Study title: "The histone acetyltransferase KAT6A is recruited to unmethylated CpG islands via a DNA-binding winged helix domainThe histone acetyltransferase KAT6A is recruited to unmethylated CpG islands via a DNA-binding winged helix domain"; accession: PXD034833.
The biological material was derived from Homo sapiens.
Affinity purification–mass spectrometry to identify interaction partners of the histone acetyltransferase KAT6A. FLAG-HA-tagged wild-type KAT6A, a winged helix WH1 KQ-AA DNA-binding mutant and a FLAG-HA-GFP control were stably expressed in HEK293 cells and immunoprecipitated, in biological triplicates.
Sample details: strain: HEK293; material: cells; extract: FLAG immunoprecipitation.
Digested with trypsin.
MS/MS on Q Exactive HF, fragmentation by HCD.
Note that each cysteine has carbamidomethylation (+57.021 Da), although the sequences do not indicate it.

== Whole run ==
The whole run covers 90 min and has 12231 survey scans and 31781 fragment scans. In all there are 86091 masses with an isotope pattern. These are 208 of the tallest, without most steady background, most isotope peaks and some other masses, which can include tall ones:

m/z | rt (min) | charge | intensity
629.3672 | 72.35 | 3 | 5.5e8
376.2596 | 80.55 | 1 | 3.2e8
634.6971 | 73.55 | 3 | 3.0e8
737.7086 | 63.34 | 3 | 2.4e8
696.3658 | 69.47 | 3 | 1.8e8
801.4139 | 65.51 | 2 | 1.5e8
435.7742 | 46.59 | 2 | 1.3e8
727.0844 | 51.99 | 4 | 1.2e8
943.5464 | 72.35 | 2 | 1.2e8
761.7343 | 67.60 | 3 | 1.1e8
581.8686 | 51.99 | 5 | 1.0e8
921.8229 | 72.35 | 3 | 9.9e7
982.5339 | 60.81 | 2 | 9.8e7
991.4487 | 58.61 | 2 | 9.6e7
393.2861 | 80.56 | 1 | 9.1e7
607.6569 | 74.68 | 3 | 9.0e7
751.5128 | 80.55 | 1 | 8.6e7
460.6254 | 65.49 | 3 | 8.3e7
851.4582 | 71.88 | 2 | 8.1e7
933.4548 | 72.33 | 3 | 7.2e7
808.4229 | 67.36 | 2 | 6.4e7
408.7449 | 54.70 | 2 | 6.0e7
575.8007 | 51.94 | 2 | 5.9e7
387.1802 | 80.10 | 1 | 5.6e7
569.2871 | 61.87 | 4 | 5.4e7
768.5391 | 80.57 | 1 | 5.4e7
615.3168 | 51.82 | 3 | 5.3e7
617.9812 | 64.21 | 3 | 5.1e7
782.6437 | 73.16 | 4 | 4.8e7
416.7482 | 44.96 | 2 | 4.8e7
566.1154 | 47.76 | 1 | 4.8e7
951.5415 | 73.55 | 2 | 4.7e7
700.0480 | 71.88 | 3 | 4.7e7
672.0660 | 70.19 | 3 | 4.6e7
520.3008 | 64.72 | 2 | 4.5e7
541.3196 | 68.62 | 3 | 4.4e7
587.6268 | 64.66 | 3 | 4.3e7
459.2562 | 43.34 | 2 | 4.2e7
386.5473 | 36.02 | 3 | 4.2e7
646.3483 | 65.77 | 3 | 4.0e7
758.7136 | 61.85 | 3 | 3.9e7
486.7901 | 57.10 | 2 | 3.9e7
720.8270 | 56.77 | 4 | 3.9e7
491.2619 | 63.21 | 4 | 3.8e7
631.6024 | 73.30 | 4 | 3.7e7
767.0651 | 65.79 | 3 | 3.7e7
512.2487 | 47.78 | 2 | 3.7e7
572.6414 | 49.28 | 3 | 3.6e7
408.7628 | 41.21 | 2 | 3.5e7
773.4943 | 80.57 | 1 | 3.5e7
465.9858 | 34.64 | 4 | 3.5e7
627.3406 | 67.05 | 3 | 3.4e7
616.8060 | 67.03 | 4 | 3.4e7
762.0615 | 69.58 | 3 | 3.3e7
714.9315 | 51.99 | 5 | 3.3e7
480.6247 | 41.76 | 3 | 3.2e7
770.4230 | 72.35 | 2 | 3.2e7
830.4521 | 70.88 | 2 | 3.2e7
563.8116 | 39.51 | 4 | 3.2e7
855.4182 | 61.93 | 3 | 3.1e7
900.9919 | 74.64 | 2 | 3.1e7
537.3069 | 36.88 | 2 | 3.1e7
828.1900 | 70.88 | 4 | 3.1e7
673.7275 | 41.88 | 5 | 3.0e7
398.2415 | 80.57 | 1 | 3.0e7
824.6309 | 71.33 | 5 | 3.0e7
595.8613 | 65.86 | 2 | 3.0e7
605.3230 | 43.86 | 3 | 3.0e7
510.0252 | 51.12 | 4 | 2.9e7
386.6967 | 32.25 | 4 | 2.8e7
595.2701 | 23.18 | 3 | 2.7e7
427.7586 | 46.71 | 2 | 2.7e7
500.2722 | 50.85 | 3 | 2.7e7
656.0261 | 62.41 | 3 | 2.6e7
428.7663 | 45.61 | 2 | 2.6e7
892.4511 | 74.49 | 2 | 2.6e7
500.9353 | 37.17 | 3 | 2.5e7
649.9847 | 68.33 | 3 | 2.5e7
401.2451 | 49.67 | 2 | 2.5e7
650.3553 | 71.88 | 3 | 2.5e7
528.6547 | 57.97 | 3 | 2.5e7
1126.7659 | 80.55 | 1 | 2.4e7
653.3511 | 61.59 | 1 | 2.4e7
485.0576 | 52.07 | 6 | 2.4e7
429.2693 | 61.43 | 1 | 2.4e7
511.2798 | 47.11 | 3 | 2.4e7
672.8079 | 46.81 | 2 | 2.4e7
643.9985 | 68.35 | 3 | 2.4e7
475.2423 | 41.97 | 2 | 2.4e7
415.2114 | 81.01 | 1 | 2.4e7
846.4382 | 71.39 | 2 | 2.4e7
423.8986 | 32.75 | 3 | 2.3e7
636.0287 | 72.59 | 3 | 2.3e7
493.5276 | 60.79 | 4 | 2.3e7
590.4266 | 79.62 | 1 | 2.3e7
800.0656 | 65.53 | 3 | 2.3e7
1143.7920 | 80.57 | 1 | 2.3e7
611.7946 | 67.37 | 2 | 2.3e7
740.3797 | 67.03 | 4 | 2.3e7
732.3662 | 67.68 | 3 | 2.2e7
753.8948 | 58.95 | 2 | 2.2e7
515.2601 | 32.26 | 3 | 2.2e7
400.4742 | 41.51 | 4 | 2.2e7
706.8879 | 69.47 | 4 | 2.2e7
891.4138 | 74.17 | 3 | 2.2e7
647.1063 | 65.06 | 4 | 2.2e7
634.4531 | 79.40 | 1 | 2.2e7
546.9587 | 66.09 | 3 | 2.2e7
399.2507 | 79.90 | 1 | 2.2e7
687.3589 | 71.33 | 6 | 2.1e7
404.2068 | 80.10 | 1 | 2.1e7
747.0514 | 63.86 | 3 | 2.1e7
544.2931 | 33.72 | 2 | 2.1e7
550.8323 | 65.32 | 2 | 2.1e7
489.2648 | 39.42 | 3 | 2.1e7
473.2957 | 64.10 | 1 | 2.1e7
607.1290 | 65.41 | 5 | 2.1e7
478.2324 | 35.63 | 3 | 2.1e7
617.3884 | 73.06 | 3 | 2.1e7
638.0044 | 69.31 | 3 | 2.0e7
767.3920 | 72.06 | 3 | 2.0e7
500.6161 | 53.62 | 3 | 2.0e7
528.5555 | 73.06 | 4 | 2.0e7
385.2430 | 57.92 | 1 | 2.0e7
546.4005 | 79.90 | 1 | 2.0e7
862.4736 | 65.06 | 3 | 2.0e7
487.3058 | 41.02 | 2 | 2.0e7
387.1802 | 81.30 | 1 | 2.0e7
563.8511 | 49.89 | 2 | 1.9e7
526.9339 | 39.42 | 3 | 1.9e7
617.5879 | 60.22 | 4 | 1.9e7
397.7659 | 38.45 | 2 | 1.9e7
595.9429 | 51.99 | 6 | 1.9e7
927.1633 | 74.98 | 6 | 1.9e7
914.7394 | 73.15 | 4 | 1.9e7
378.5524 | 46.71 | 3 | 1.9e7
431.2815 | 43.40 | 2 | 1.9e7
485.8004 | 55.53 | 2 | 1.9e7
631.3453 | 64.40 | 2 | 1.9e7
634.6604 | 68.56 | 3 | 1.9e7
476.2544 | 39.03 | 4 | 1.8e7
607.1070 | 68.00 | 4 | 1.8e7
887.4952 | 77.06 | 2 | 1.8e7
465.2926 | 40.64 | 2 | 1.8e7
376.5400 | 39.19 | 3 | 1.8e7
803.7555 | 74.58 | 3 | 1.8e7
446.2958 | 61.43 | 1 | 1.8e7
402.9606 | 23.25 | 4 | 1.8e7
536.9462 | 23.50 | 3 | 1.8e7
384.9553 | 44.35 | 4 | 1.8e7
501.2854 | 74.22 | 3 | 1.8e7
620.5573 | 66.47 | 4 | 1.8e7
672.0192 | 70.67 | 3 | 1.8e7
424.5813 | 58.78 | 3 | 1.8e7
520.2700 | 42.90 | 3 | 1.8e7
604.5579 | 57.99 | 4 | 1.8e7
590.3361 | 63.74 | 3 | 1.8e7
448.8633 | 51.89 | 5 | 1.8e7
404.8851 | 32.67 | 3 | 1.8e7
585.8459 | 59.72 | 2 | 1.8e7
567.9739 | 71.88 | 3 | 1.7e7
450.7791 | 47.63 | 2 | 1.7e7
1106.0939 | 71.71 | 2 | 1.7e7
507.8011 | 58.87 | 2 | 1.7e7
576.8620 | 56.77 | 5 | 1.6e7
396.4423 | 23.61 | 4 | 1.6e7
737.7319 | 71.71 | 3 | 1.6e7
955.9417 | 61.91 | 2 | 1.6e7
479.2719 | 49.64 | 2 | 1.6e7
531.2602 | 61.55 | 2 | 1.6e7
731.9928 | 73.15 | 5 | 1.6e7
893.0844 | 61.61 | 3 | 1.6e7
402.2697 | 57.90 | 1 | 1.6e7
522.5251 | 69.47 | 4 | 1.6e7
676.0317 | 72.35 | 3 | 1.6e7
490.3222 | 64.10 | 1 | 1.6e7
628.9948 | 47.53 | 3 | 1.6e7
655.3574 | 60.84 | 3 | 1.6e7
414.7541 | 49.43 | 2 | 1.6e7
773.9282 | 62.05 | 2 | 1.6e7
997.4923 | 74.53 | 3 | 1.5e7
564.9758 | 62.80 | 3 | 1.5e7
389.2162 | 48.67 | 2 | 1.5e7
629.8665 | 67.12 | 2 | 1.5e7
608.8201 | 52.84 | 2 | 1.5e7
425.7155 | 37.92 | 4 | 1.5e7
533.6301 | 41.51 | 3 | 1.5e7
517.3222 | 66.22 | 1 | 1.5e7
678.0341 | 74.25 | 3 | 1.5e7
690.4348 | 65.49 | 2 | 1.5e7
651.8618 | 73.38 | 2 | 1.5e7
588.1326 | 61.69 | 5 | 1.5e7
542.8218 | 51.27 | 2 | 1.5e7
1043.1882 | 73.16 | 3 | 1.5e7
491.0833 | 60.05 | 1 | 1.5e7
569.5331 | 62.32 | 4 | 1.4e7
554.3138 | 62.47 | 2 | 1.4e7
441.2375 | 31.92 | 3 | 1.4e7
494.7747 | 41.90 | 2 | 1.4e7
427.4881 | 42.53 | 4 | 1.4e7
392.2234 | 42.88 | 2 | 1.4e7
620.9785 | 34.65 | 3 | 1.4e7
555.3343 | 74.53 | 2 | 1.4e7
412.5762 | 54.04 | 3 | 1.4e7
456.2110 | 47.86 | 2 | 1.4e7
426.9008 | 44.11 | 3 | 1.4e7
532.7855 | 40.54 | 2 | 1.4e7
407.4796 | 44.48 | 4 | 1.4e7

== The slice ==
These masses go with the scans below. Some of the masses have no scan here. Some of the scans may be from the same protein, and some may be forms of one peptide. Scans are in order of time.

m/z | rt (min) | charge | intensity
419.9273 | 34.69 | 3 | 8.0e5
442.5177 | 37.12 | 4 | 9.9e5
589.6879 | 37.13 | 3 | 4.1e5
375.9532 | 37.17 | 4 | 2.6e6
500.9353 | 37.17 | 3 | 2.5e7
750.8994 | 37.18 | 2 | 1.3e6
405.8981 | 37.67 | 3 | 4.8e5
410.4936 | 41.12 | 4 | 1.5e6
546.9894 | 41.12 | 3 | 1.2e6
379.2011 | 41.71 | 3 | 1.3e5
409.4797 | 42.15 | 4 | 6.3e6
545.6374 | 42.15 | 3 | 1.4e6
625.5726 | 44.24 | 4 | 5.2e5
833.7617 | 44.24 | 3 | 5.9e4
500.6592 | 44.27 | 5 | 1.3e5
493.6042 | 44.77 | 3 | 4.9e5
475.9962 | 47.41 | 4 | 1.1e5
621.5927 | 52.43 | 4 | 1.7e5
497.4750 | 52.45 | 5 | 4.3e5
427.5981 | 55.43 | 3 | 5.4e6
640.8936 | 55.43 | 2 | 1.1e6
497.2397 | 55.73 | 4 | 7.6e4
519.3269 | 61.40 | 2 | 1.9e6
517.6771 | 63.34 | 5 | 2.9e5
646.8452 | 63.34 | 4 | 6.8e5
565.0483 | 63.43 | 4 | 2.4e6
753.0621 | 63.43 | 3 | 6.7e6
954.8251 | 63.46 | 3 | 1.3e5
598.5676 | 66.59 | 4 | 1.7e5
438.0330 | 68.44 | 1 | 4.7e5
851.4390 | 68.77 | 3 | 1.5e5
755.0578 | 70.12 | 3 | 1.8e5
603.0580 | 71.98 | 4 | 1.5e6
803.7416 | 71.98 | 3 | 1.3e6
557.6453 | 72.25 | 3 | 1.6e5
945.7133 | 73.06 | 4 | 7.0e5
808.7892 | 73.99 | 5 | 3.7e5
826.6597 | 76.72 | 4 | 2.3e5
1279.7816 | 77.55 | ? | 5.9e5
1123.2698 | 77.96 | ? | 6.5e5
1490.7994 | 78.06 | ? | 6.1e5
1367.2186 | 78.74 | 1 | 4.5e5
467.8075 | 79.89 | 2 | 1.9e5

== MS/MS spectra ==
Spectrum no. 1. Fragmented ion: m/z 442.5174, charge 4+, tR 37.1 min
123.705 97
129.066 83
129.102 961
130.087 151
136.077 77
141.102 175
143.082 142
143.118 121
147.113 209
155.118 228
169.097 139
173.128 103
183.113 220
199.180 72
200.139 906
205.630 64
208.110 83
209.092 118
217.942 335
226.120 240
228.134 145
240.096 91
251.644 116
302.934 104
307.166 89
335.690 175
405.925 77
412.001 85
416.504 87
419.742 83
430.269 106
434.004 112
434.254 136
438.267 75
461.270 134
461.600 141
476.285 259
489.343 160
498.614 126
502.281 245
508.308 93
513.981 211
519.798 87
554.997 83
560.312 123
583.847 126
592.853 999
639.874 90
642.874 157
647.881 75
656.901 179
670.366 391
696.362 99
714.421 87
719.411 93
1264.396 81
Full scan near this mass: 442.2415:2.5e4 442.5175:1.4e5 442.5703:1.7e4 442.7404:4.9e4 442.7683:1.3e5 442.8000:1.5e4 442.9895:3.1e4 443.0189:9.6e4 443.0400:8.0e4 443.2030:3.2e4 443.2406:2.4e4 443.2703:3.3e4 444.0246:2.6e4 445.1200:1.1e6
Peaks accounted for:
y1 147.11
y4 489.34
y7(2+) 430.27
y10(2+) 592.85
y11(2+) 656.90
y11(3+) 438.27
y12(3+) 476.29
y13(3+) 513.98
b2 228.13
b11(2+) 639.87
y1-18 129.10
y1-17 130.09
y10-18(2+) 583.85
a2 200.14
Potential peptides:
1. NILNKPEVNQKLTKK, confident
Protein: Kinesin-like protein KIF11 (KIF11, P52732)

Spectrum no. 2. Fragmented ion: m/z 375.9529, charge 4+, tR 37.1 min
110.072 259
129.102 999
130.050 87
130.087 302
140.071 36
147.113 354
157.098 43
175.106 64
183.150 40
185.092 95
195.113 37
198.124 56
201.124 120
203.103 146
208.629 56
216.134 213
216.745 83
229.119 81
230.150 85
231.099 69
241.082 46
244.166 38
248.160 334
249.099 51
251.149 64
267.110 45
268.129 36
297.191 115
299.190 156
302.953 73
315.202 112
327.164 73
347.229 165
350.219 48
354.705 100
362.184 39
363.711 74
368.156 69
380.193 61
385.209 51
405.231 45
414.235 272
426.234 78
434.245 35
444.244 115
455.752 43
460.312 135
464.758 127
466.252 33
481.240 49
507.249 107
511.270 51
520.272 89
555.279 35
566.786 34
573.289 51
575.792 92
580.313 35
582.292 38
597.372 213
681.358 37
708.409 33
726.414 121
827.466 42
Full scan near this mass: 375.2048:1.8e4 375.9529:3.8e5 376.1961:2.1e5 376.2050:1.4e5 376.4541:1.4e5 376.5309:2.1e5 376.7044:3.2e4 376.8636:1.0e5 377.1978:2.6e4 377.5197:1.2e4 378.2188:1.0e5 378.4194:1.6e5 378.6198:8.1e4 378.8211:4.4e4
Peaks accounted for:
y1 147.11
y2 248.16
y3 347.23
y4 460.31
y5 597.37
y5(2+) 299.19
y6 726.41
y6(2+) 363.71
y7 827.47
y7(2+) 414.24
y8(2+) 464.76
b2 216.13
b3 315.20
b4 444.24
b5 573.29
y1-18 129.10
y1-17 130.09
y2-18 230.15
y6-18 708.41
y6-18(2+) 354.71
y7-18(2+) 405.23
y8-18(2+) 455.75
y9-18(2+) 520.27
b2-18 198.12
b3-18 297.19
b4-18 426.23
b5-18 555.28
internal TT-28 175.11
internal TT-18 185.09
internal VT 201.12
internal TT 203.10
internal VE 229.12
internal ET 231.10
internal EH-18 249.10
internal HL 251.15
internal EH 267.11
internal HLV 350.22
internal EHL-18 362.18
internal TEH 368.16
internal EHL 380.19
internal TEHL 481.24
imm(H) 110.07
Potential peptides:
1. SKVEETTEHLVTK, confident
Protein: Kinesin-like protein KIF11 (KIF11, P52732)

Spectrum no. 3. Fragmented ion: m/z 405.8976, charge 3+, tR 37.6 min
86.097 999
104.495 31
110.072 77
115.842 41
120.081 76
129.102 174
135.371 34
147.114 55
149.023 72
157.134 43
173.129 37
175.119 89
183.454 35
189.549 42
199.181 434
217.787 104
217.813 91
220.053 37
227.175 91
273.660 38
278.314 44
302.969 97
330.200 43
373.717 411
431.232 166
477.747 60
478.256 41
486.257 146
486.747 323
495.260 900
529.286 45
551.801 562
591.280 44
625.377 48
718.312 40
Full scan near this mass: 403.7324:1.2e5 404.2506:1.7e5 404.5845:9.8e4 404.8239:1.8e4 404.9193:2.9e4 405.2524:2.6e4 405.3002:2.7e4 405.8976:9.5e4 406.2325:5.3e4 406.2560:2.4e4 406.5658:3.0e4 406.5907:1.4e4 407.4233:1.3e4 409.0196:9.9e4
Peaks accounted for:
y1 175.12
y5(2+) 273.66
y6(2+) 330.20
y7(2+) 373.72
y8(2+) 431.23
y9(2+) 495.26
y10(2+) 551.80
b2 227.18
y5-17 529.29
y9-18(2+) 486.26
y9-17(2+) 486.75
a2 199.18
imm(L/I) 86.10
Potential peptides:
1. ILQDSLGGRTR, confident
Protein: Kinesin-like protein KIF11 (KIF11, P52732)

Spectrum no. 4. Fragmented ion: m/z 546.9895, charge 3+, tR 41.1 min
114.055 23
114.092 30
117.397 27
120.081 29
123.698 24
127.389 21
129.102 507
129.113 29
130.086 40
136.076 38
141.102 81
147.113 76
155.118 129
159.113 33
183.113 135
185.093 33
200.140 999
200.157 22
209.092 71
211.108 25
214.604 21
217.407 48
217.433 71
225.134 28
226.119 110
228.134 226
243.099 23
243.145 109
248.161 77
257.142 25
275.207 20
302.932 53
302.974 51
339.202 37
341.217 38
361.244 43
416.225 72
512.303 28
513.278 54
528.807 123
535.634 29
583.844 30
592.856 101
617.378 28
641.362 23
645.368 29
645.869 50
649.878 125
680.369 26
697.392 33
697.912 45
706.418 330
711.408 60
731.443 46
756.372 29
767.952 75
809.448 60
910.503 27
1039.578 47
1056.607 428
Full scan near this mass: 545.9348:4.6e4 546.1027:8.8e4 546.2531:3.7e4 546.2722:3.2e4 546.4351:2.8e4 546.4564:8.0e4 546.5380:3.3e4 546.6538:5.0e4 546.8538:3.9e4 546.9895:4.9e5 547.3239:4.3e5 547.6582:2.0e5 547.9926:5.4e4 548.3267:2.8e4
Against scan 1, this peptide measures about 128.09 Da lighter. The peaks in common include scan 1's b2 and y1. Moved by the same mass, divided by the ion's charge: scan 1's y4 to 361.24 (y3 here), y10(2+) to 528.81 (y9(2+) here), y11(2+) to 592.86 (y10(2+) here).
Peaks accounted for:
y1 147.11
y2 248.16
y3 361.24
y6 731.44
y9 1056.61
y9(2+) 528.81
y10(2+) 592.86
y11(2+) 649.88
y12(2+) 706.42
b2 228.13
b3 341.22
b7 809.45
y1-18 129.10
y1-17 130.09
y9-17 1039.58
y10-18(2+) 583.84
y11-17(2+) 641.36
y12-17(2+) 697.91
b2-17 211.11
a2 200.14
internal NK 243.15
Potential peptides:
1. NILNKPEVNQKLTK, confident
Protein: Kinesin-like protein KIF11 (KIF11, P52732)

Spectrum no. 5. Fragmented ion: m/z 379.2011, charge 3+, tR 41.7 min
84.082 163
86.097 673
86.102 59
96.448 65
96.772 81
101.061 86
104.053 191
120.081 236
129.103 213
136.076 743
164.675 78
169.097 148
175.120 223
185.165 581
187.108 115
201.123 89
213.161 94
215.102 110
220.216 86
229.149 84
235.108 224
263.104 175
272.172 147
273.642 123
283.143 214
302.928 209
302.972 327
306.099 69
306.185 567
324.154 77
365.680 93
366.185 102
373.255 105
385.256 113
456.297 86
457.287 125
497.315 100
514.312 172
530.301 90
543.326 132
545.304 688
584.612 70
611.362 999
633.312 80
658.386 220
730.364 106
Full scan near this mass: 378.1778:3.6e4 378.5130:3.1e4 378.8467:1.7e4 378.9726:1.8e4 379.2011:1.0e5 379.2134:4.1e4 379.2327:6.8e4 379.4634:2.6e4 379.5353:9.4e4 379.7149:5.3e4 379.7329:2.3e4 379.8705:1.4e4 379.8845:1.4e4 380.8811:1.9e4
Peaks accounted for:
y1 175.12
y4 457.29
y4(2+) 229.15
y5 514.31
y6 611.36
y6(2+) 306.19
b2 215.10
a2 187.11
imm(K-17) 84.08
imm(F) 120.08
imm(Y) 136.08
Potential peptides:
1. VDFYPGPGKR, confident
Protein: UDP-N-acetylglucosamine transferase subunit ALG13 (ALG13, Q9NP73)

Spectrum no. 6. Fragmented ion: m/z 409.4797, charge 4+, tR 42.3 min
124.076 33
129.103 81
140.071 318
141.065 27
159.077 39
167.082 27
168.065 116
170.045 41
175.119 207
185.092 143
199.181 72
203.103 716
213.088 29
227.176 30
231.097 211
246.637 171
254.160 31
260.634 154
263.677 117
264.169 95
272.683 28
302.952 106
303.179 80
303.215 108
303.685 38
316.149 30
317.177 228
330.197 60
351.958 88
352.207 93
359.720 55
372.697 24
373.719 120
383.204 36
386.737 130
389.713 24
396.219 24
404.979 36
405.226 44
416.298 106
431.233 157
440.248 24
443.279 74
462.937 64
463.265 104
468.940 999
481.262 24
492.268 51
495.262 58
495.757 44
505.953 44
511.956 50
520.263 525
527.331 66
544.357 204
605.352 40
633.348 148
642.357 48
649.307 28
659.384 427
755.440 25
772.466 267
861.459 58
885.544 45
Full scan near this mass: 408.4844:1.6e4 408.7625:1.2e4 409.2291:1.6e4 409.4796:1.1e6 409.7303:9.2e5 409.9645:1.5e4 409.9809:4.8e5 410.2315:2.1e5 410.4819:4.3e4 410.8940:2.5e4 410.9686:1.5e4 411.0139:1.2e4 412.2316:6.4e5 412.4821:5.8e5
Peaks accounted for:
y1 175.12
y2 303.22
y3 416.30
y4 544.36
y4(2+) 272.68
y5 659.38
y5(2+) 330.20
y6 772.47
y6(2+) 386.74
y7 885.54
y7(2+) 443.28
y11(3+) 468.94
y11(4+) 351.96
y12(3+) 511.96
b2 231.10
y4-17 527.33
y4-17(2+) 264.17
y5-17 642.36
y6-17 755.44
b2-18 213.09
a2 203.10
parent-18(4+) 404.98
parent-17(4+) 405.23
internal LL-28 199.18
internal LL 227.18
internal PR 254.16
internal EPR 383.20
internal PREH 520.26
internal PREHL 633.35
y11(4+) isotope 352.21
Potential peptides:
1. TEPREHLLDQLKR, confident
Protein: Kinesin-like protein KIF11 (KIF11, P52732)

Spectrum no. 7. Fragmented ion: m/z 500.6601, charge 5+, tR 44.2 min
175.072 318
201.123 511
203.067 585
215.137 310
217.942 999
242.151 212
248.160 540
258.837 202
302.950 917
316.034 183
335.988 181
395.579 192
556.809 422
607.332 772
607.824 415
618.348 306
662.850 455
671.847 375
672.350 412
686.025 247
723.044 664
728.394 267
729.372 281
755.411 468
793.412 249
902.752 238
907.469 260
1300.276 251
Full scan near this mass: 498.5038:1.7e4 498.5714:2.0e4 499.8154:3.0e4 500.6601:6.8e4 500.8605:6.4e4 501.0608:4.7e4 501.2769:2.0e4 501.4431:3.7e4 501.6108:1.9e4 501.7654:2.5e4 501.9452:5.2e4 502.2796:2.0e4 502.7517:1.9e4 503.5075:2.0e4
Peaks accounted for:
y2 248.16
y5 618.35
y6 755.41
y9(2+) 556.81
y10(2+) 607.33
y11(2+) 671.85
y12(2+) 728.39
y15(2+) 907.47
y17(3+) 686.03
b2 203.07
y11-18(2+) 662.85
a2 175.07
internal LQ 242.15
y11(2+) isotope 672.35
Potential peptides:
1. SDLQNKTQELETTQKHLQETK, confident
Protein: Kinesin-like protein KIF11 (KIF11, P52732)

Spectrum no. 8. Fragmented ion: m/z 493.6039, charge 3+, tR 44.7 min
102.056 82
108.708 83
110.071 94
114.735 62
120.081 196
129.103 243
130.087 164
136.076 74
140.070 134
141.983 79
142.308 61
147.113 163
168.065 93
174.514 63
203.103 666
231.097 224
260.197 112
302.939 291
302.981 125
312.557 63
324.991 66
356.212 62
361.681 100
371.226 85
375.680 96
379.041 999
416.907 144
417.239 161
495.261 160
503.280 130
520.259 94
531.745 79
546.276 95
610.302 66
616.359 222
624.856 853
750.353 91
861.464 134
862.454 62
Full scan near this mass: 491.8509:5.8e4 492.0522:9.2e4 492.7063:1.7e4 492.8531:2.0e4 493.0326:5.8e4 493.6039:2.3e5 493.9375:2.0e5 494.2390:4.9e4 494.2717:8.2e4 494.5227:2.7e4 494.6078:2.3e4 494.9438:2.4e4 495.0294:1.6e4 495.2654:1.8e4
Relative to scan 6, the neutral mass is about 156.10 Da lighter. The peaks in common include scan 6's b2. Moved by the same mass, divided by the ion's charge: scan 6's y2 to 147.11 (y1 here), y3 to 260.20 (y2 here), y5 to 503.28 (y4 here), y6 to 616.36 (y5 here), y11(3+) to 416.91 (y10(3+) here).
Peaks accounted for:
y1 147.11
y2 260.20
y4 503.28
y5 616.36
y10(2+) 624.86
y10(3+) 416.91
b2 231.10
b6 750.35
b6(2+) 375.68
b9(2+) 546.28
b10(2+) 610.30
y1-18 129.10
y1-17 130.09
y3-17 371.23
a2 203.10
internal PREH 520.26
imm(E) 102.06
imm(H) 110.07
y10(3+) isotope 417.24
Potential peptides:
1. TEPREHLLDQLK, confident
Protein: Kinesin-like protein KIF11 (KIF11, P52732)

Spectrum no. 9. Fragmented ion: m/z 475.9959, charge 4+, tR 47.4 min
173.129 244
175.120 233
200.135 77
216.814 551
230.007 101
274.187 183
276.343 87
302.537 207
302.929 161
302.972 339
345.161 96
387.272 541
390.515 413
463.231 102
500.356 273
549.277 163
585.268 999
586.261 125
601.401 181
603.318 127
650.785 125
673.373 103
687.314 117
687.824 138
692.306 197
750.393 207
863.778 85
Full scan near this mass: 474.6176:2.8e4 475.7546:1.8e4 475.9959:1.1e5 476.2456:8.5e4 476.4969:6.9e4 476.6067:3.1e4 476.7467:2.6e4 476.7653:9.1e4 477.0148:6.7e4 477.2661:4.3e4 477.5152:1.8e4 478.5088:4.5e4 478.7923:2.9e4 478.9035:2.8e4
Peaks accounted for:
y1 175.12
y2 274.19
y3 387.27
y4 500.36
y5 601.40
b7(2+) 463.23
b9(2+) 585.27
b9(3+) 390.52
b10(2+) 650.79
b11-18(2+) 692.31
Potential peptides:
1. ARFCPRHEDMTLLVR, confident
Protein: TGF-beta-activated kinase 1 and MAP3K7-binding protein 1 (TAB1, Q15750)

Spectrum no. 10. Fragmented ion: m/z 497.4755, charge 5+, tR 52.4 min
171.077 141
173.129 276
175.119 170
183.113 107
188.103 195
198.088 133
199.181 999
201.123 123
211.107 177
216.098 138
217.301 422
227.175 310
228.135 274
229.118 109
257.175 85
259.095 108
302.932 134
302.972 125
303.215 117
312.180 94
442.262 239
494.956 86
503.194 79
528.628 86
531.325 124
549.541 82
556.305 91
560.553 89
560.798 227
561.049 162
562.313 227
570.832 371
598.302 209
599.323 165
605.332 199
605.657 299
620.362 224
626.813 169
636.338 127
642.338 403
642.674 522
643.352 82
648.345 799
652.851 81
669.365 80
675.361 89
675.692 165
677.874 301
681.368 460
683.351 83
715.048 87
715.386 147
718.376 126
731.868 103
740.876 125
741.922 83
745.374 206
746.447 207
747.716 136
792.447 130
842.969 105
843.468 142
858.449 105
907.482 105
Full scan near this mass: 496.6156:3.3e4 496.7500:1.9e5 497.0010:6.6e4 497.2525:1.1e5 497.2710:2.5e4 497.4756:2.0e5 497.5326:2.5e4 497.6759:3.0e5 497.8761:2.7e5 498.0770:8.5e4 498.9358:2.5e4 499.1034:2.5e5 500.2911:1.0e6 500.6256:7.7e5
Peaks accounted for:
y2 303.22
y4 531.33
y6 746.45
y10(2+) 570.83
y11(2+) 620.36
y12(2+) 677.87
y13(2+) 741.92
y13(3+) 494.96
y14(2+) 792.45
y14(3+) 528.63
y15(2+) 842.97
y15(3+) 562.31
y16(2+) 907.48
y16(3+) 605.33
y17(3+) 648.35
y18(3+) 681.37
y19(3+) 715.05
b2 227.18
b4 442.26
y12-17(2+) 669.37
b10-18(2+) 556.31
a2 199.18
internal TV-28 173.13
internal TV-18 183.11
internal NT-28 188.10
internal NT-18 198.09
internal TV 201.12
internal VE-18 211.11
internal NT 216.10
internal LN 228.14
internal VE 229.12
internal EE 259.10
y19(3+) isotope 715.39
y15(2+) isotope 843.47
Potential peptides:
1. LLNTVEETTKDVSGLHSKLDRK, confident
Protein: Kinesin-like protein KIF11 (KIF11, P52732)

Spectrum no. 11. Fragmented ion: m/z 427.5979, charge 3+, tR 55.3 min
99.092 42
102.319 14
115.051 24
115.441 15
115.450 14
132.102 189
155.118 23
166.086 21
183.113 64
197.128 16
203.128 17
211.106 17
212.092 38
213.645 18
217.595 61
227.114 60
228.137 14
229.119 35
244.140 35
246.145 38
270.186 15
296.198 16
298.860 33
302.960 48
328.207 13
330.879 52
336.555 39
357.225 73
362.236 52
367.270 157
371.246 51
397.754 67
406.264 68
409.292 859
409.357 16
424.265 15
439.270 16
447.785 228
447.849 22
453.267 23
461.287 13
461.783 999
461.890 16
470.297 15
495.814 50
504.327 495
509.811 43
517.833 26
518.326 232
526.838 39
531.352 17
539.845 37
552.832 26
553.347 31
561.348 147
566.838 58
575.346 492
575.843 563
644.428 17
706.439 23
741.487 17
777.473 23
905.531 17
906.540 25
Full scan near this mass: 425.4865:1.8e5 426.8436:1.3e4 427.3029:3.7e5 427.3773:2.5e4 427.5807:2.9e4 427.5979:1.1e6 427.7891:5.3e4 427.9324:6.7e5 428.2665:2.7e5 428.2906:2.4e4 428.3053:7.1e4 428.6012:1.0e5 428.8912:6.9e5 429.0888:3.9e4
Peaks accounted for:
y1 132.10
y2 246.15
b2 244.14
b3 357.23
b6(2+) 362.24
b7(2+) 397.75
b8(2+) 461.78
b9(2+) 518.33
b10(2+) 575.35
y2-17 229.12
b2-17 227.11
b6-17 706.44
b7-17 777.47
b8-17 905.53
b8-17(2+) 453.27
b9-17(2+) 509.81
b10-17(2+) 566.84
b10(2+) isotope 575.84
Potential peptides:
1. SRLPLRAQINL, confident
Protein: Kinesin-like protein KIF11 (KIF11, P52732)

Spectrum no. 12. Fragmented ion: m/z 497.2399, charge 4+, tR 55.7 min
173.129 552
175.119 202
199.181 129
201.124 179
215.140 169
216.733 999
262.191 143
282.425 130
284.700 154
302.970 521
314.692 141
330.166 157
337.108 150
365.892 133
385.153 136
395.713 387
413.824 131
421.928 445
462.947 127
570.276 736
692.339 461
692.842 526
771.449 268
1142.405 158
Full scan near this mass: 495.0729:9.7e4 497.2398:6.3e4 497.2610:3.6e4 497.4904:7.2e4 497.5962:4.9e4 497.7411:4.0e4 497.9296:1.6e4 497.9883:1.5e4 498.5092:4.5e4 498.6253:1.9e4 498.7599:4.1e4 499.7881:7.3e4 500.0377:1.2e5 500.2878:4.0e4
Peaks accounted for:
y1 175.12
y6(2+) 395.71
y9(2+) 570.28
y11(2+) 692.34
b2 201.12
b3 330.17
a2 173.13
y11(2+) isotope 692.84
Potential peptides:
1. TVEICPFSFDSRDKER, probable
Protein: Targeting protein for Xklp2 (TPX2, Q9ULW0)

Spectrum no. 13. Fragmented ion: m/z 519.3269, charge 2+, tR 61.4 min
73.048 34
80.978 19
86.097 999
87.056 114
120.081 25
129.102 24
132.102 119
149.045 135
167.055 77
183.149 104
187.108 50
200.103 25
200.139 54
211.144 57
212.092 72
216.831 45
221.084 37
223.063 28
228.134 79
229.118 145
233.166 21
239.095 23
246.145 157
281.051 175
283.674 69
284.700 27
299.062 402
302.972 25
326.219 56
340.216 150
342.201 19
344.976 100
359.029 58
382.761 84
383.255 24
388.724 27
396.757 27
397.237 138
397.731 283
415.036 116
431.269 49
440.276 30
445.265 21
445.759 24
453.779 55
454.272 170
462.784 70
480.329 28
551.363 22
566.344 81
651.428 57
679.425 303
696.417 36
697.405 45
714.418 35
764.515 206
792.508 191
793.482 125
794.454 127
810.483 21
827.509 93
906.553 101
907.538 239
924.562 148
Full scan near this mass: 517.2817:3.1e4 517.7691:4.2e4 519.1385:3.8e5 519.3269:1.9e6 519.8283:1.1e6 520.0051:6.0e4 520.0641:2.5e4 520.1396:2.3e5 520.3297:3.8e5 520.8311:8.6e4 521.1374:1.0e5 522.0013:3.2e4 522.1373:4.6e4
Relative to scan 11, this peptide measures about 243.13 Da lighter. Recurring here: that scan's y1 and y2. Shifted by that mass, divided by the ion's charge: that scan's b8(2+) to 340.22 (b6(2+) here), b9(2+) to 396.76 (b7(2+) here), b10(2+) to 453.78 (b8(2+) here).
Peaks accounted for:
y1 132.10
y2 246.15
y6 714.42
y7 827.51
y8 924.56
y8(2+) 462.78
b2 211.14
b4 480.33
b5 551.36
b6 679.43
b6(2+) 340.22
b7 792.51
b7(2+) 396.76
b8 906.55
b8(2+) 453.78
y2-18 228.13
y2-17 229.12
y3-17 342.20
y6-17 697.41
y7-17 810.48
y8-17 907.54
y8-17(2+) 454.27
b8-17(2+) 445.27
a2 183.15
a6 651.43
a7 764.52
internal AQ 200.10
internal PLRAQ 566.34
imm(L/I) 86.10
imm(N) 87.06
Potential peptides:
1. LPLRAQINL, confident
Protein: Kinesin-like protein KIF11 (KIF11, P52732)

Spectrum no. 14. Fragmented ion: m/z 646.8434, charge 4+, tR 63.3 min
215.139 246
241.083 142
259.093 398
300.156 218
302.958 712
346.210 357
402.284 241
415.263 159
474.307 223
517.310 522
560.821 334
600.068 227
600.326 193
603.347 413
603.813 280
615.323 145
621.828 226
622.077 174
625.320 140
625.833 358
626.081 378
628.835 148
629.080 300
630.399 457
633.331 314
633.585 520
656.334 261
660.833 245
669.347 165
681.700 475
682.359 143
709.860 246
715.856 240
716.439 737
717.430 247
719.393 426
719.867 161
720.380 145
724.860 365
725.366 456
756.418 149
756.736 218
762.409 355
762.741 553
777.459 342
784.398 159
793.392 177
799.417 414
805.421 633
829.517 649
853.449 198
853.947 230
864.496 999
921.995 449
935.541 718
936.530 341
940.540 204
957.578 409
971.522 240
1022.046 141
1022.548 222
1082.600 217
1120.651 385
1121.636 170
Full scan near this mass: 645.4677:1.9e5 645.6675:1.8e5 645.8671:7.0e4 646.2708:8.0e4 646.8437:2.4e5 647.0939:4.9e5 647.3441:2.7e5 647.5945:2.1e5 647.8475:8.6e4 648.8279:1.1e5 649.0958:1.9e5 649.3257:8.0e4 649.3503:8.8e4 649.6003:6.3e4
Peaks accounted for:
y4 346.21
y5 474.31
y6 603.35
y7 716.44
y8 829.52
y8(2+) 415.26
y9 957.58
y10 1120.65
y10(2+) 560.82
y15(2+) 853.45
y16(2+) 922.00
y17(2+) 971.52
y18(2+) 1022.05
y18(3+) 681.70
y19(3+) 719.39
y20(3+) 762.41
y21(3+) 805.42
b3 300.16
y9-17 940.54
b6-18 625.32
y20(3+) isotope 762.74
y15(2+) isotope 853.95
y18(2+) isotope 1022.55
Potential peptides:
1. GLEEITVHNKDEVYQILEKGAAK, confident
Protein: Kinesin-like protein KIF11 (KIF11, P52732)

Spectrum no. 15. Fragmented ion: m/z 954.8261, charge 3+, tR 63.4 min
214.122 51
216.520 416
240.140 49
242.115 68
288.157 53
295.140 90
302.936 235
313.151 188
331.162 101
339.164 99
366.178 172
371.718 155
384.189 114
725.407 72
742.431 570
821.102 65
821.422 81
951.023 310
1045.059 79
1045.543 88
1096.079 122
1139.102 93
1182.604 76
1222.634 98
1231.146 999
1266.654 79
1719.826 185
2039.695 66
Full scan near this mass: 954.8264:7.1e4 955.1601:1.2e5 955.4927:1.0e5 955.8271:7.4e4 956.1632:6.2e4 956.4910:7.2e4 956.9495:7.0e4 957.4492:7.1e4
Peaks accounted for:
y6 742.43
y6(2+) 371.72
y18(2+) 951.02
y20(2+) 1045.06
y22(2+) 1139.10
y23(2+) 1182.60
y24(2+) 1231.15
y25(2+) 1266.65
b4 331.16
y6-17 725.41
y24-17(2+) 1222.63
b4-18 313.15
b5-18 384.19
Potential peptides:
1. AASTAPSSTSTPAASSAGLIYIDPSNLRR, probable
Protein: E3 ubiquitin-protein ligase UBR5 (UBR5, O95071)

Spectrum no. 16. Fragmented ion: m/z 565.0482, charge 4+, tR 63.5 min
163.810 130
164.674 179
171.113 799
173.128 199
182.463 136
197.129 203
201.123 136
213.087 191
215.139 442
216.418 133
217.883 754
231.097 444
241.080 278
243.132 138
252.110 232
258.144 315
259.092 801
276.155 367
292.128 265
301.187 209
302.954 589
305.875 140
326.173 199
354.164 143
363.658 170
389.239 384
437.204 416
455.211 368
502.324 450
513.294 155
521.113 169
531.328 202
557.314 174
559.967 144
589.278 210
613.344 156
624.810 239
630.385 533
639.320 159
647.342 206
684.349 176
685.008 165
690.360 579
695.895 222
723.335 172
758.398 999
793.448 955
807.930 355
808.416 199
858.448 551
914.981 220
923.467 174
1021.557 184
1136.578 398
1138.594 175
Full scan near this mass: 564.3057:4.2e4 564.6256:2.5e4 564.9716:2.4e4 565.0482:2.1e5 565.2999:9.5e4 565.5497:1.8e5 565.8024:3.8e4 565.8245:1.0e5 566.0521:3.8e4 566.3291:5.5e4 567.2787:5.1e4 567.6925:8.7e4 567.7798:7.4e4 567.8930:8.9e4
Compared with scan 14, this peptide measures about 327.18 Da lighter. Shifted by that mass, divided by the ion's charge: scan 14's y8 to 502.32 (y4 here), y9 to 630.39 (y5 here), y16(2+) to 758.40 (y12(2+) here), y17(2+) to 807.93 (y13(2+) here), y18(2+) to 858.45 (y14(2+) here).
Peaks accounted for:
y2 276.16
y3 389.24
y4 502.32
y5 630.39
y6 793.45
y8 1021.56
y9 1136.58
y12(2+) 758.40
y13(2+) 807.93
y14(2+) 858.45
y15(2+) 914.98
b2 171.11
y2-18 258.14
y5-17 613.34
Potential peptides:
1. GLEEITVHNKDEVYQILEK, confident
Protein: Kinesin-like protein KIF11 (KIF11, P52732)

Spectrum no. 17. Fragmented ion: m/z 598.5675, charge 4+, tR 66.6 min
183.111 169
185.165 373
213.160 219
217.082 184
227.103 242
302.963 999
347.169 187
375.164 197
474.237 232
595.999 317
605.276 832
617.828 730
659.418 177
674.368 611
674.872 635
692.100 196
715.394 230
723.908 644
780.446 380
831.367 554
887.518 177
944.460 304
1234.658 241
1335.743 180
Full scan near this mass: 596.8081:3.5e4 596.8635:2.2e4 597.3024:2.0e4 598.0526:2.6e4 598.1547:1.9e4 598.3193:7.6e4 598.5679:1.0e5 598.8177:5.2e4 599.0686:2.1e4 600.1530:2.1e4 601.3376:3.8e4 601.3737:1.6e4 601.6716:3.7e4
Peaks accounted for:
y5 659.42
y7 887.52
y10 1234.66
y10(2+) 617.83
y11(2+) 674.37
y12(2+) 723.91
y13(2+) 780.45
y15(3+) 596.00
b6 605.28
b8 831.37
b9 944.46
y12-17(2+) 715.39
internal IV-28 185.17
internal IV 213.16
internal SE 217.08
internal PE 227.10
internal PGGY 375.16
internal PGGYV 474.24
y11(2+) isotope 674.87
Potential peptides:
1. MPGGYVPEIVISEMDIKQQKK selected as M+1, probable
Protein: UDP-N-acetylglucosamine transferase subunit ALG13 (ALG13, Q9NP73)

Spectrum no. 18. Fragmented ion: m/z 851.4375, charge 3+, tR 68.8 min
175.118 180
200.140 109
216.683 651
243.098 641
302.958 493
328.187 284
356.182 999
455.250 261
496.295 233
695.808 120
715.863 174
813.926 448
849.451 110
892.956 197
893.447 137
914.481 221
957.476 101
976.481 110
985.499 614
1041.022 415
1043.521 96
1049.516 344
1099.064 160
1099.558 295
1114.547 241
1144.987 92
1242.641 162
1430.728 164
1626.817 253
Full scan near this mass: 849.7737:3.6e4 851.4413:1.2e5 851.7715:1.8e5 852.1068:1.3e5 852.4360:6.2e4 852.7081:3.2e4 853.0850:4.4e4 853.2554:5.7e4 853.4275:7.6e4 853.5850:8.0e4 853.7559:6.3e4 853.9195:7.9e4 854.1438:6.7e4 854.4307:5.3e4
Peaks accounted for:
y1 175.12
y4 496.30
y8 914.48
y9 1043.52
y10 1114.55
y11 1242.64
y13 1430.73
y13(2+) 715.86
y15 1626.82
y15(2+) 813.93
y16(2+) 849.45
y17(2+) 892.96
y19(2+) 985.50
y20(2+) 1049.52
y21(2+) 1099.06
b2 243.10
b3 356.18
b4 455.25
y19-18(2+) 976.48
y20-17(2+) 1041.02
a3 328.19
internal KA 200.14
y21(2+) isotope 1099.56
Potential peptides:
1. [Acetyl]-AELVQGQSAPVGMKAEGFVDALHR, confident
Protein: Far upstream element-binding protein 3 (FUBP3, Q96I24)

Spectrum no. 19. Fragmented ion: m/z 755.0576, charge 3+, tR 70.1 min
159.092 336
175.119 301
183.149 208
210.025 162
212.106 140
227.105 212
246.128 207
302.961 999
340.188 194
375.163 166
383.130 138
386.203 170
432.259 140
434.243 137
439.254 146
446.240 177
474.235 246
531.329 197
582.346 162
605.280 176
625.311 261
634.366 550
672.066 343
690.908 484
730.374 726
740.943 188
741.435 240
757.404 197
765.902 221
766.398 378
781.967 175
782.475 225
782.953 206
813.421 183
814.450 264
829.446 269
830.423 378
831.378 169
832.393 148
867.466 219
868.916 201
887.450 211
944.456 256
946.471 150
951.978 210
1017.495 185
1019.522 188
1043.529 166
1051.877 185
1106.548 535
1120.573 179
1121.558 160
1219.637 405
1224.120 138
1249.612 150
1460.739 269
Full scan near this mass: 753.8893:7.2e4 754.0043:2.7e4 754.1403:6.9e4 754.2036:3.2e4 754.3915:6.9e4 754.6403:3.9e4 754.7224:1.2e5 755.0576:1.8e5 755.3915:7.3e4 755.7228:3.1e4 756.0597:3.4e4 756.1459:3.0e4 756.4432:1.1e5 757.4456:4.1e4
Peaks accounted for:
y4 531.33
y8 1019.52
y9 1106.55
y10 1219.64
y14(2+) 829.45
b6 605.28
b8 831.38
b9 944.46
b10 1043.53
y3-17 386.20
y6-18 741.44
Potential peptides:
1. MPGGYVPEIVISEMDIKQQK selected as M+1, probable
Protein: UDP-N-acetylglucosamine transferase subunit ALG13 (ALG13, Q9NP73)

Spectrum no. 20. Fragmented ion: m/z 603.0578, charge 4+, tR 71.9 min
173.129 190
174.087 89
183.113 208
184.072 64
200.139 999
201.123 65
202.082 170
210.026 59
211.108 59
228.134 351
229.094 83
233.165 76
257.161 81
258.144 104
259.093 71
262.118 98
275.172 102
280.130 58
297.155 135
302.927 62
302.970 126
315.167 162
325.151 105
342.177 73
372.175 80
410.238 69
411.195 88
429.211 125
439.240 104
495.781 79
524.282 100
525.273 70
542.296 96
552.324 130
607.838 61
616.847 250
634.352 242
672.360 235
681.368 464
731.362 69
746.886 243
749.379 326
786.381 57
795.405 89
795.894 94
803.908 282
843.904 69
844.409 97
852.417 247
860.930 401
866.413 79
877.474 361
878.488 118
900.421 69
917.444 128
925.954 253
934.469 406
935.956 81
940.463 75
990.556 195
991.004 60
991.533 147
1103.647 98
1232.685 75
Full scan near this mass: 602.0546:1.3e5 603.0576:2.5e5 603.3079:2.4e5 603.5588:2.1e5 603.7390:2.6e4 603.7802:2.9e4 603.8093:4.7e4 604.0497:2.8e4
Peaks accounted for:
y2 275.17
y6 634.35
y7 749.38
y8 877.47
y8(2+) 439.24
y9 990.56
y9(2+) 495.78
y10 1103.65
y10(2+) 552.32
y11 1232.69
y11(2+) 616.85
y12(2+) 681.37
y13(2+) 746.89
y14(2+) 803.91
y15(2+) 860.93
y16(2+) 934.47
y17(2+) 991.00
b2 228.13
b3 342.18
b4 429.21
b5 542.30
b8 917.44
y2-18 257.16
y2-17 258.14
y7-18 731.36
y11-18(2+) 607.84
y12-18(2+) 672.36
y15-17(2+) 852.42
y16-17(2+) 925.95
b2-17 211.11
b3-17 325.15
b4-18 411.20
b5-18 524.28
b7-17 786.38
b8-17 900.42
a2 200.14
internal SL-28 173.13
internal NS-28 174.09
internal SL-18 183.11
internal NS-18 184.07
internal SL 201.12
internal NS 202.08
internal NN 229.09
internal EE 259.09
internal FN 262.12
internal LNS-18 297.16
internal LNS 315.17
internal EEL 372.18
Potential peptides:
1. NLNSLFNNMEELIKDGSSKQK, confident
Protein: Kinesin-like protein KIF11 (KIF11, P52732)

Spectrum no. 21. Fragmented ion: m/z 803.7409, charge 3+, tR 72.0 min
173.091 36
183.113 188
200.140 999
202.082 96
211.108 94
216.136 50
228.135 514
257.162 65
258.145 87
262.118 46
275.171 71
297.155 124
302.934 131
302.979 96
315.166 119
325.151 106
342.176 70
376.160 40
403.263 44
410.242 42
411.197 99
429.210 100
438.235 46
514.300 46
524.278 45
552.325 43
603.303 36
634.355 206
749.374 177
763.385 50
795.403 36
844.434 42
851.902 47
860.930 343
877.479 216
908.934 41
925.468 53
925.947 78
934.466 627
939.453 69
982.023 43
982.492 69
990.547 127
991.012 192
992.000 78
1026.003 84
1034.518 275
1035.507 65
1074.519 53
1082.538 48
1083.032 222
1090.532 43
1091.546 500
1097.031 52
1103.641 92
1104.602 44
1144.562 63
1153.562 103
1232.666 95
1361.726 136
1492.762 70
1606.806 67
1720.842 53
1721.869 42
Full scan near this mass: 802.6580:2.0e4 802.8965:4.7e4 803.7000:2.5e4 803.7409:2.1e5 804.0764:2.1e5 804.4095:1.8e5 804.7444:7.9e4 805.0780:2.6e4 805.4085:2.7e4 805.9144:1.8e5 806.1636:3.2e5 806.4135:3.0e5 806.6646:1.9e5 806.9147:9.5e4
Same neutral mass as scan 20, in a different charge state and at about the same time. The peaks in common include that scan's y8, y9, y10, y10(2+), y11, y15(2+), y16(2+) and y17(2+).
Peaks accounted for:
y2 275.17
y3 403.26
y6 634.36
y7 749.37
y8 877.48
y9 990.55
y10 1103.64
y10(2+) 552.33
y11 1232.67
y12 1361.73
y13 1492.76
y14 1606.81
y15 1720.84
y15(2+) 860.93
y16(2+) 934.47
y17(2+) 991.01
y18(2+) 1034.52
y19(2+) 1091.55
b2 228.14
b3 342.18
b4 429.21
y2-18 257.16
y2-17 258.15
y14-17(2+) 795.40
y16-18(2+) 925.47
y16-17(2+) 925.95
y17-17(2+) 982.49
y18-17(2+) 1026.00
y19-18(2+) 1082.54
y19-17(2+) 1083.03
b2-17 211.11
b3-17 325.15
b4-18 411.20
b5-18 524.28
a2 200.14
internal NS 202.08
internal SK 216.14
internal FN 262.12
internal LNS-18 297.16
internal LNS 315.17
internal FNN 376.16
Potential peptides:
1. NLNSLFNNMEELIKDGSSKQK, confident
Protein: Kinesin-like protein KIF11 (KIF11, P52732)

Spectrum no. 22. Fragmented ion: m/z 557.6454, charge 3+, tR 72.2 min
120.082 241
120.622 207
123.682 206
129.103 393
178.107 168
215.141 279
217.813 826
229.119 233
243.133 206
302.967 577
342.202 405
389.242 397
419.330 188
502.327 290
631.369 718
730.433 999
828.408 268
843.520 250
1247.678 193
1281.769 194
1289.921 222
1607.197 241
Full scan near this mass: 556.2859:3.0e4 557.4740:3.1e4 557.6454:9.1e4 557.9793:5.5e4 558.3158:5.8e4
Peaks accounted for:
y3 389.24
y4 502.33
y5 631.37
y6 730.43
y7 843.52
b2 215.14
b7 828.41
y1-18 129.10
internal VE 229.12
internal EL 243.13
internal IVE 342.20
Potential peptides:
1. LTVQEEQIVELIEK, probable
Protein: Kinesin-like protein KIF11 (KIF11, P52732)

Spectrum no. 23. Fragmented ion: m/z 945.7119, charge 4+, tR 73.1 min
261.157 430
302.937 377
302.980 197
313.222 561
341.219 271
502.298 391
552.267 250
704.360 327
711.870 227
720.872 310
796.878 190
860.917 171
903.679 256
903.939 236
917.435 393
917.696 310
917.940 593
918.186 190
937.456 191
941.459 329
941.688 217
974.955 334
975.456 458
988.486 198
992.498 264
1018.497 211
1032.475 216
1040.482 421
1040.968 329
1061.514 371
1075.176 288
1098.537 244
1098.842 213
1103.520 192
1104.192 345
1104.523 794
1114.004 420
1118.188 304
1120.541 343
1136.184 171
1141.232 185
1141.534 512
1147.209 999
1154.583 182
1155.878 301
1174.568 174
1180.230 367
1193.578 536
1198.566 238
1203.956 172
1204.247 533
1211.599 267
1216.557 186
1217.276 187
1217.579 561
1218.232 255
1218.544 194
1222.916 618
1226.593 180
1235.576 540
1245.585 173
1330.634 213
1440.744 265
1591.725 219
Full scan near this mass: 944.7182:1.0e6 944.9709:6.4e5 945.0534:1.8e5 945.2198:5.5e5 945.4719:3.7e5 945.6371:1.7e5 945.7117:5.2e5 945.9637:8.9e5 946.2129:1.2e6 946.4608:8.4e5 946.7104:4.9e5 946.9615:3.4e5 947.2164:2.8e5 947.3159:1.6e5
Peaks accounted for:
y2 261.16
y4 502.30
y6 704.36
y8 992.50
y9 1120.54
y10 1235.58
y13 1591.73
y15(2+) 917.44
y16(2+) 974.96
y17(2+) 1040.48
y18(2+) 1114.00
y27(3+) 1104.19
y28(3+) 1147.21
y29(3+) 1180.23
y31(3+) 1222.92
b4 341.22
b13 1440.74
b13(2+) 720.87
b23(2+) 1330.63
y8-17 975.46
y9-17 1103.52
y9-17(2+) 552.27
y10-18 1217.58
y10-17 1218.54
b9-18 937.46
b13-18(2+) 711.87
a4 313.22
parent-17(4+) 941.46
y15(2+) isotope 917.94
y27(3+) isotope 1104.52
Potential peptides:
1. IGAVEEELNRVTELFMDNKNELDQCKSDLQNK, confident
Protein: Kinesin-like protein KIF11 (KIF11, P52732)

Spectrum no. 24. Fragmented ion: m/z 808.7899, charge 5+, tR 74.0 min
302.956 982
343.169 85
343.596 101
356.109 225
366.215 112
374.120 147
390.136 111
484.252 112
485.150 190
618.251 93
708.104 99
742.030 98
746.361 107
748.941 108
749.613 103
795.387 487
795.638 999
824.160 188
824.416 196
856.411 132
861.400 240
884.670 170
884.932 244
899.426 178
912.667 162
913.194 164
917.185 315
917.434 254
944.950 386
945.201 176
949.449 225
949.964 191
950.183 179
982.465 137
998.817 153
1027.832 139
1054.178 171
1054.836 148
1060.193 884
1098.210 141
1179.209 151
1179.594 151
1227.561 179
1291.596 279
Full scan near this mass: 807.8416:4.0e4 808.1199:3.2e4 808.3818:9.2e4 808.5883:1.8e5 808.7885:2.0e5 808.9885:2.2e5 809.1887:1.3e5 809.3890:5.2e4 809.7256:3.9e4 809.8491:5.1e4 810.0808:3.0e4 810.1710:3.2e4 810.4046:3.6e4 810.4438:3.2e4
Peaks accounted for: no assignments
Potential peptides: unknown

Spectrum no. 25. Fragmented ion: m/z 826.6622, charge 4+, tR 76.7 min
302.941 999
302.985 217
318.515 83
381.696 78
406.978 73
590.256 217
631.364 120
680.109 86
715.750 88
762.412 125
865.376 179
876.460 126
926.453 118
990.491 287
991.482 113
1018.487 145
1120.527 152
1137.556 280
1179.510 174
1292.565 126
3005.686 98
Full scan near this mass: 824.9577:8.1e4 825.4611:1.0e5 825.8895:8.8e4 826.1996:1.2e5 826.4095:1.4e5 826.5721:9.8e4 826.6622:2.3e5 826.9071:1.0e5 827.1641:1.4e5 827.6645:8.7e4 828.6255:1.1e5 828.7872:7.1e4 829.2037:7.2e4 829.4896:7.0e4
Peaks accounted for:
y5 631.36
y6 762.41
y7 876.46
y8 990.49
y9 1137.56
b8 865.38
b11 1179.51
b11(2+) 590.26
b12 1292.57
b17(2+) 926.45
y9-17 1120.53
b19-17(2+) 1018.49
Potential peptides:
1. AVDQHNAEAQDIFGKNLNSLFNNMEELIK selected as M+1, probable
Protein: Kinesin-like protein KIF11 (KIF11, P52732)

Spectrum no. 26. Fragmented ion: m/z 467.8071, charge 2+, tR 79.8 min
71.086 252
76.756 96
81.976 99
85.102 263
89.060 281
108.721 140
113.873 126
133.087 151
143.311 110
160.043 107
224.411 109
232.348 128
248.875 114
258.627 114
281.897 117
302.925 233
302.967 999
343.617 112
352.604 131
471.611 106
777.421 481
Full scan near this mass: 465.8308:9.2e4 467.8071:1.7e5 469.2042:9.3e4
Peaks accounted for: no assignments
Potential peptides: unidentified

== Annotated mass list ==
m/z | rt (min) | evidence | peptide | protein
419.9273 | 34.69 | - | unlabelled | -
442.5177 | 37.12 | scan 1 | NILNKPEVNQKLTKK | KIF11
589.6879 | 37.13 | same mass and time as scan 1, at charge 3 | NILNKPEVNQKLTKK | KIF11
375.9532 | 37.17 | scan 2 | SKVEETTEHLVTK | KIF11
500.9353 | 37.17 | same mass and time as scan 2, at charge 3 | SKVEETTEHLVTK | KIF11
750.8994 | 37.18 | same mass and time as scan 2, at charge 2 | SKVEETTEHLVTK | KIF11
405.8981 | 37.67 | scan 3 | ILQDSLGGRTR | KIF11
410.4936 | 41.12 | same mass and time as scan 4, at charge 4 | NILNKPEVNQKLTK | KIF11
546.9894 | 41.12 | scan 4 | NILNKPEVNQKLTK | KIF11
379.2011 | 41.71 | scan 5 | VDFYPGPGKR | ALG13
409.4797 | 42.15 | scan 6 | TEPREHLLDQLKR | KIF11
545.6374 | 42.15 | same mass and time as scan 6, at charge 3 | TEPREHLLDQLKR | KIF11
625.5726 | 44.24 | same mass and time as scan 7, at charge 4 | SDLQNKTQELETTQKHLQETK | KIF11
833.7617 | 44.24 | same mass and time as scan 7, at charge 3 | SDLQNKTQELETTQKHLQETK | KIF11
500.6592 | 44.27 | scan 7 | SDLQNKTQELETTQKHLQETK | KIF11
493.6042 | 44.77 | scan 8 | TEPREHLLDQLK | KIF11
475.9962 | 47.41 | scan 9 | ARFCPRHEDMTLLVR | TAB1
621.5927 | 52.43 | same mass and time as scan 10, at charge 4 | LLNTVEETTKDVSGLHSKLDRK | KIF11
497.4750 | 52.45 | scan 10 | LLNTVEETTKDVSGLHSKLDRK | KIF11
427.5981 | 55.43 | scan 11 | SRLPLRAQINL | KIF11
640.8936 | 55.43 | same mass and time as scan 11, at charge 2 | SRLPLRAQINL | KIF11
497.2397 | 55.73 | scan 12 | TVEICPFSFDSRDKER | TPX2
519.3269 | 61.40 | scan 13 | LPLRAQINL | KIF11
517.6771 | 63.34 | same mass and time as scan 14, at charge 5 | GLEEITVHNKDEVYQILEKGAAK | KIF11
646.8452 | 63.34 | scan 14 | GLEEITVHNKDEVYQILEKGAAK | KIF11
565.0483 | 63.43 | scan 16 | GLEEITVHNKDEVYQILEK | KIF11
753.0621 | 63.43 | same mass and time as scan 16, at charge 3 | GLEEITVHNKDEVYQILEK | KIF11
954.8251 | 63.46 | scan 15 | AASTAPSSTSTPAASSAGLIYIDPSNLRR | UBR5
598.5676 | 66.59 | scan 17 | MPGGYVPEIVISEMDIKQQKK selected as M+1 | ALG13
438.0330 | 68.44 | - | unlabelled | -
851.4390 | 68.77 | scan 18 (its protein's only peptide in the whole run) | [Acetyl]-AELVQGQSAPVGMKAEGFVDALHR | FUBP3 (rests on one peptide)
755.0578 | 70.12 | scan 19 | MPGGYVPEIVISEMDIKQQK selected as M+1 | ALG13
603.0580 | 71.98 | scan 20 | NLNSLFNNMEELIKDGSSKQK | KIF11
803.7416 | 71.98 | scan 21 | NLNSLFNNMEELIKDGSSKQK | KIF11
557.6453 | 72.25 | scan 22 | LTVQEEQIVELIEK | KIF11
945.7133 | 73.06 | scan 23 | IGAVEEELNRVTELFMDNKNELDQCKSDLQNK | KIF11
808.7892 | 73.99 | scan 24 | unlabelled | -
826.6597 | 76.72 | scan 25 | AVDQHNAEAQDIFGKNLNSLFNNMEELIK selected as M+1 | KIF11
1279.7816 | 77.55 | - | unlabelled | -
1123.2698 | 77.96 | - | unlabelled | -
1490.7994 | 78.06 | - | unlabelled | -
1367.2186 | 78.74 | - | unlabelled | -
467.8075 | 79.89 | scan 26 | unlabelled | -

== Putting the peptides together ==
- Scans 1, 2, 3, 4, 6, 7, 8, 10, 11, 13, 14, 16, 20, 21, 22, 23 and 25: 16 peptides of Kinesin-like protein KIF11 (KIF11, P52732). These scans cover residues 198-220, 319-329, 358-372, 412-472, 499-520, 522-557, 941-953 and 1033-1056 of its 1056 residues.
- Scans 5, 17 and 19: 3 peptides of UDP-N-acetylglucosamine transferase subunit ALG13 (ALG13, Q9NP73). These scans cover residues 568-588 and 675-684 of its 1137 residues.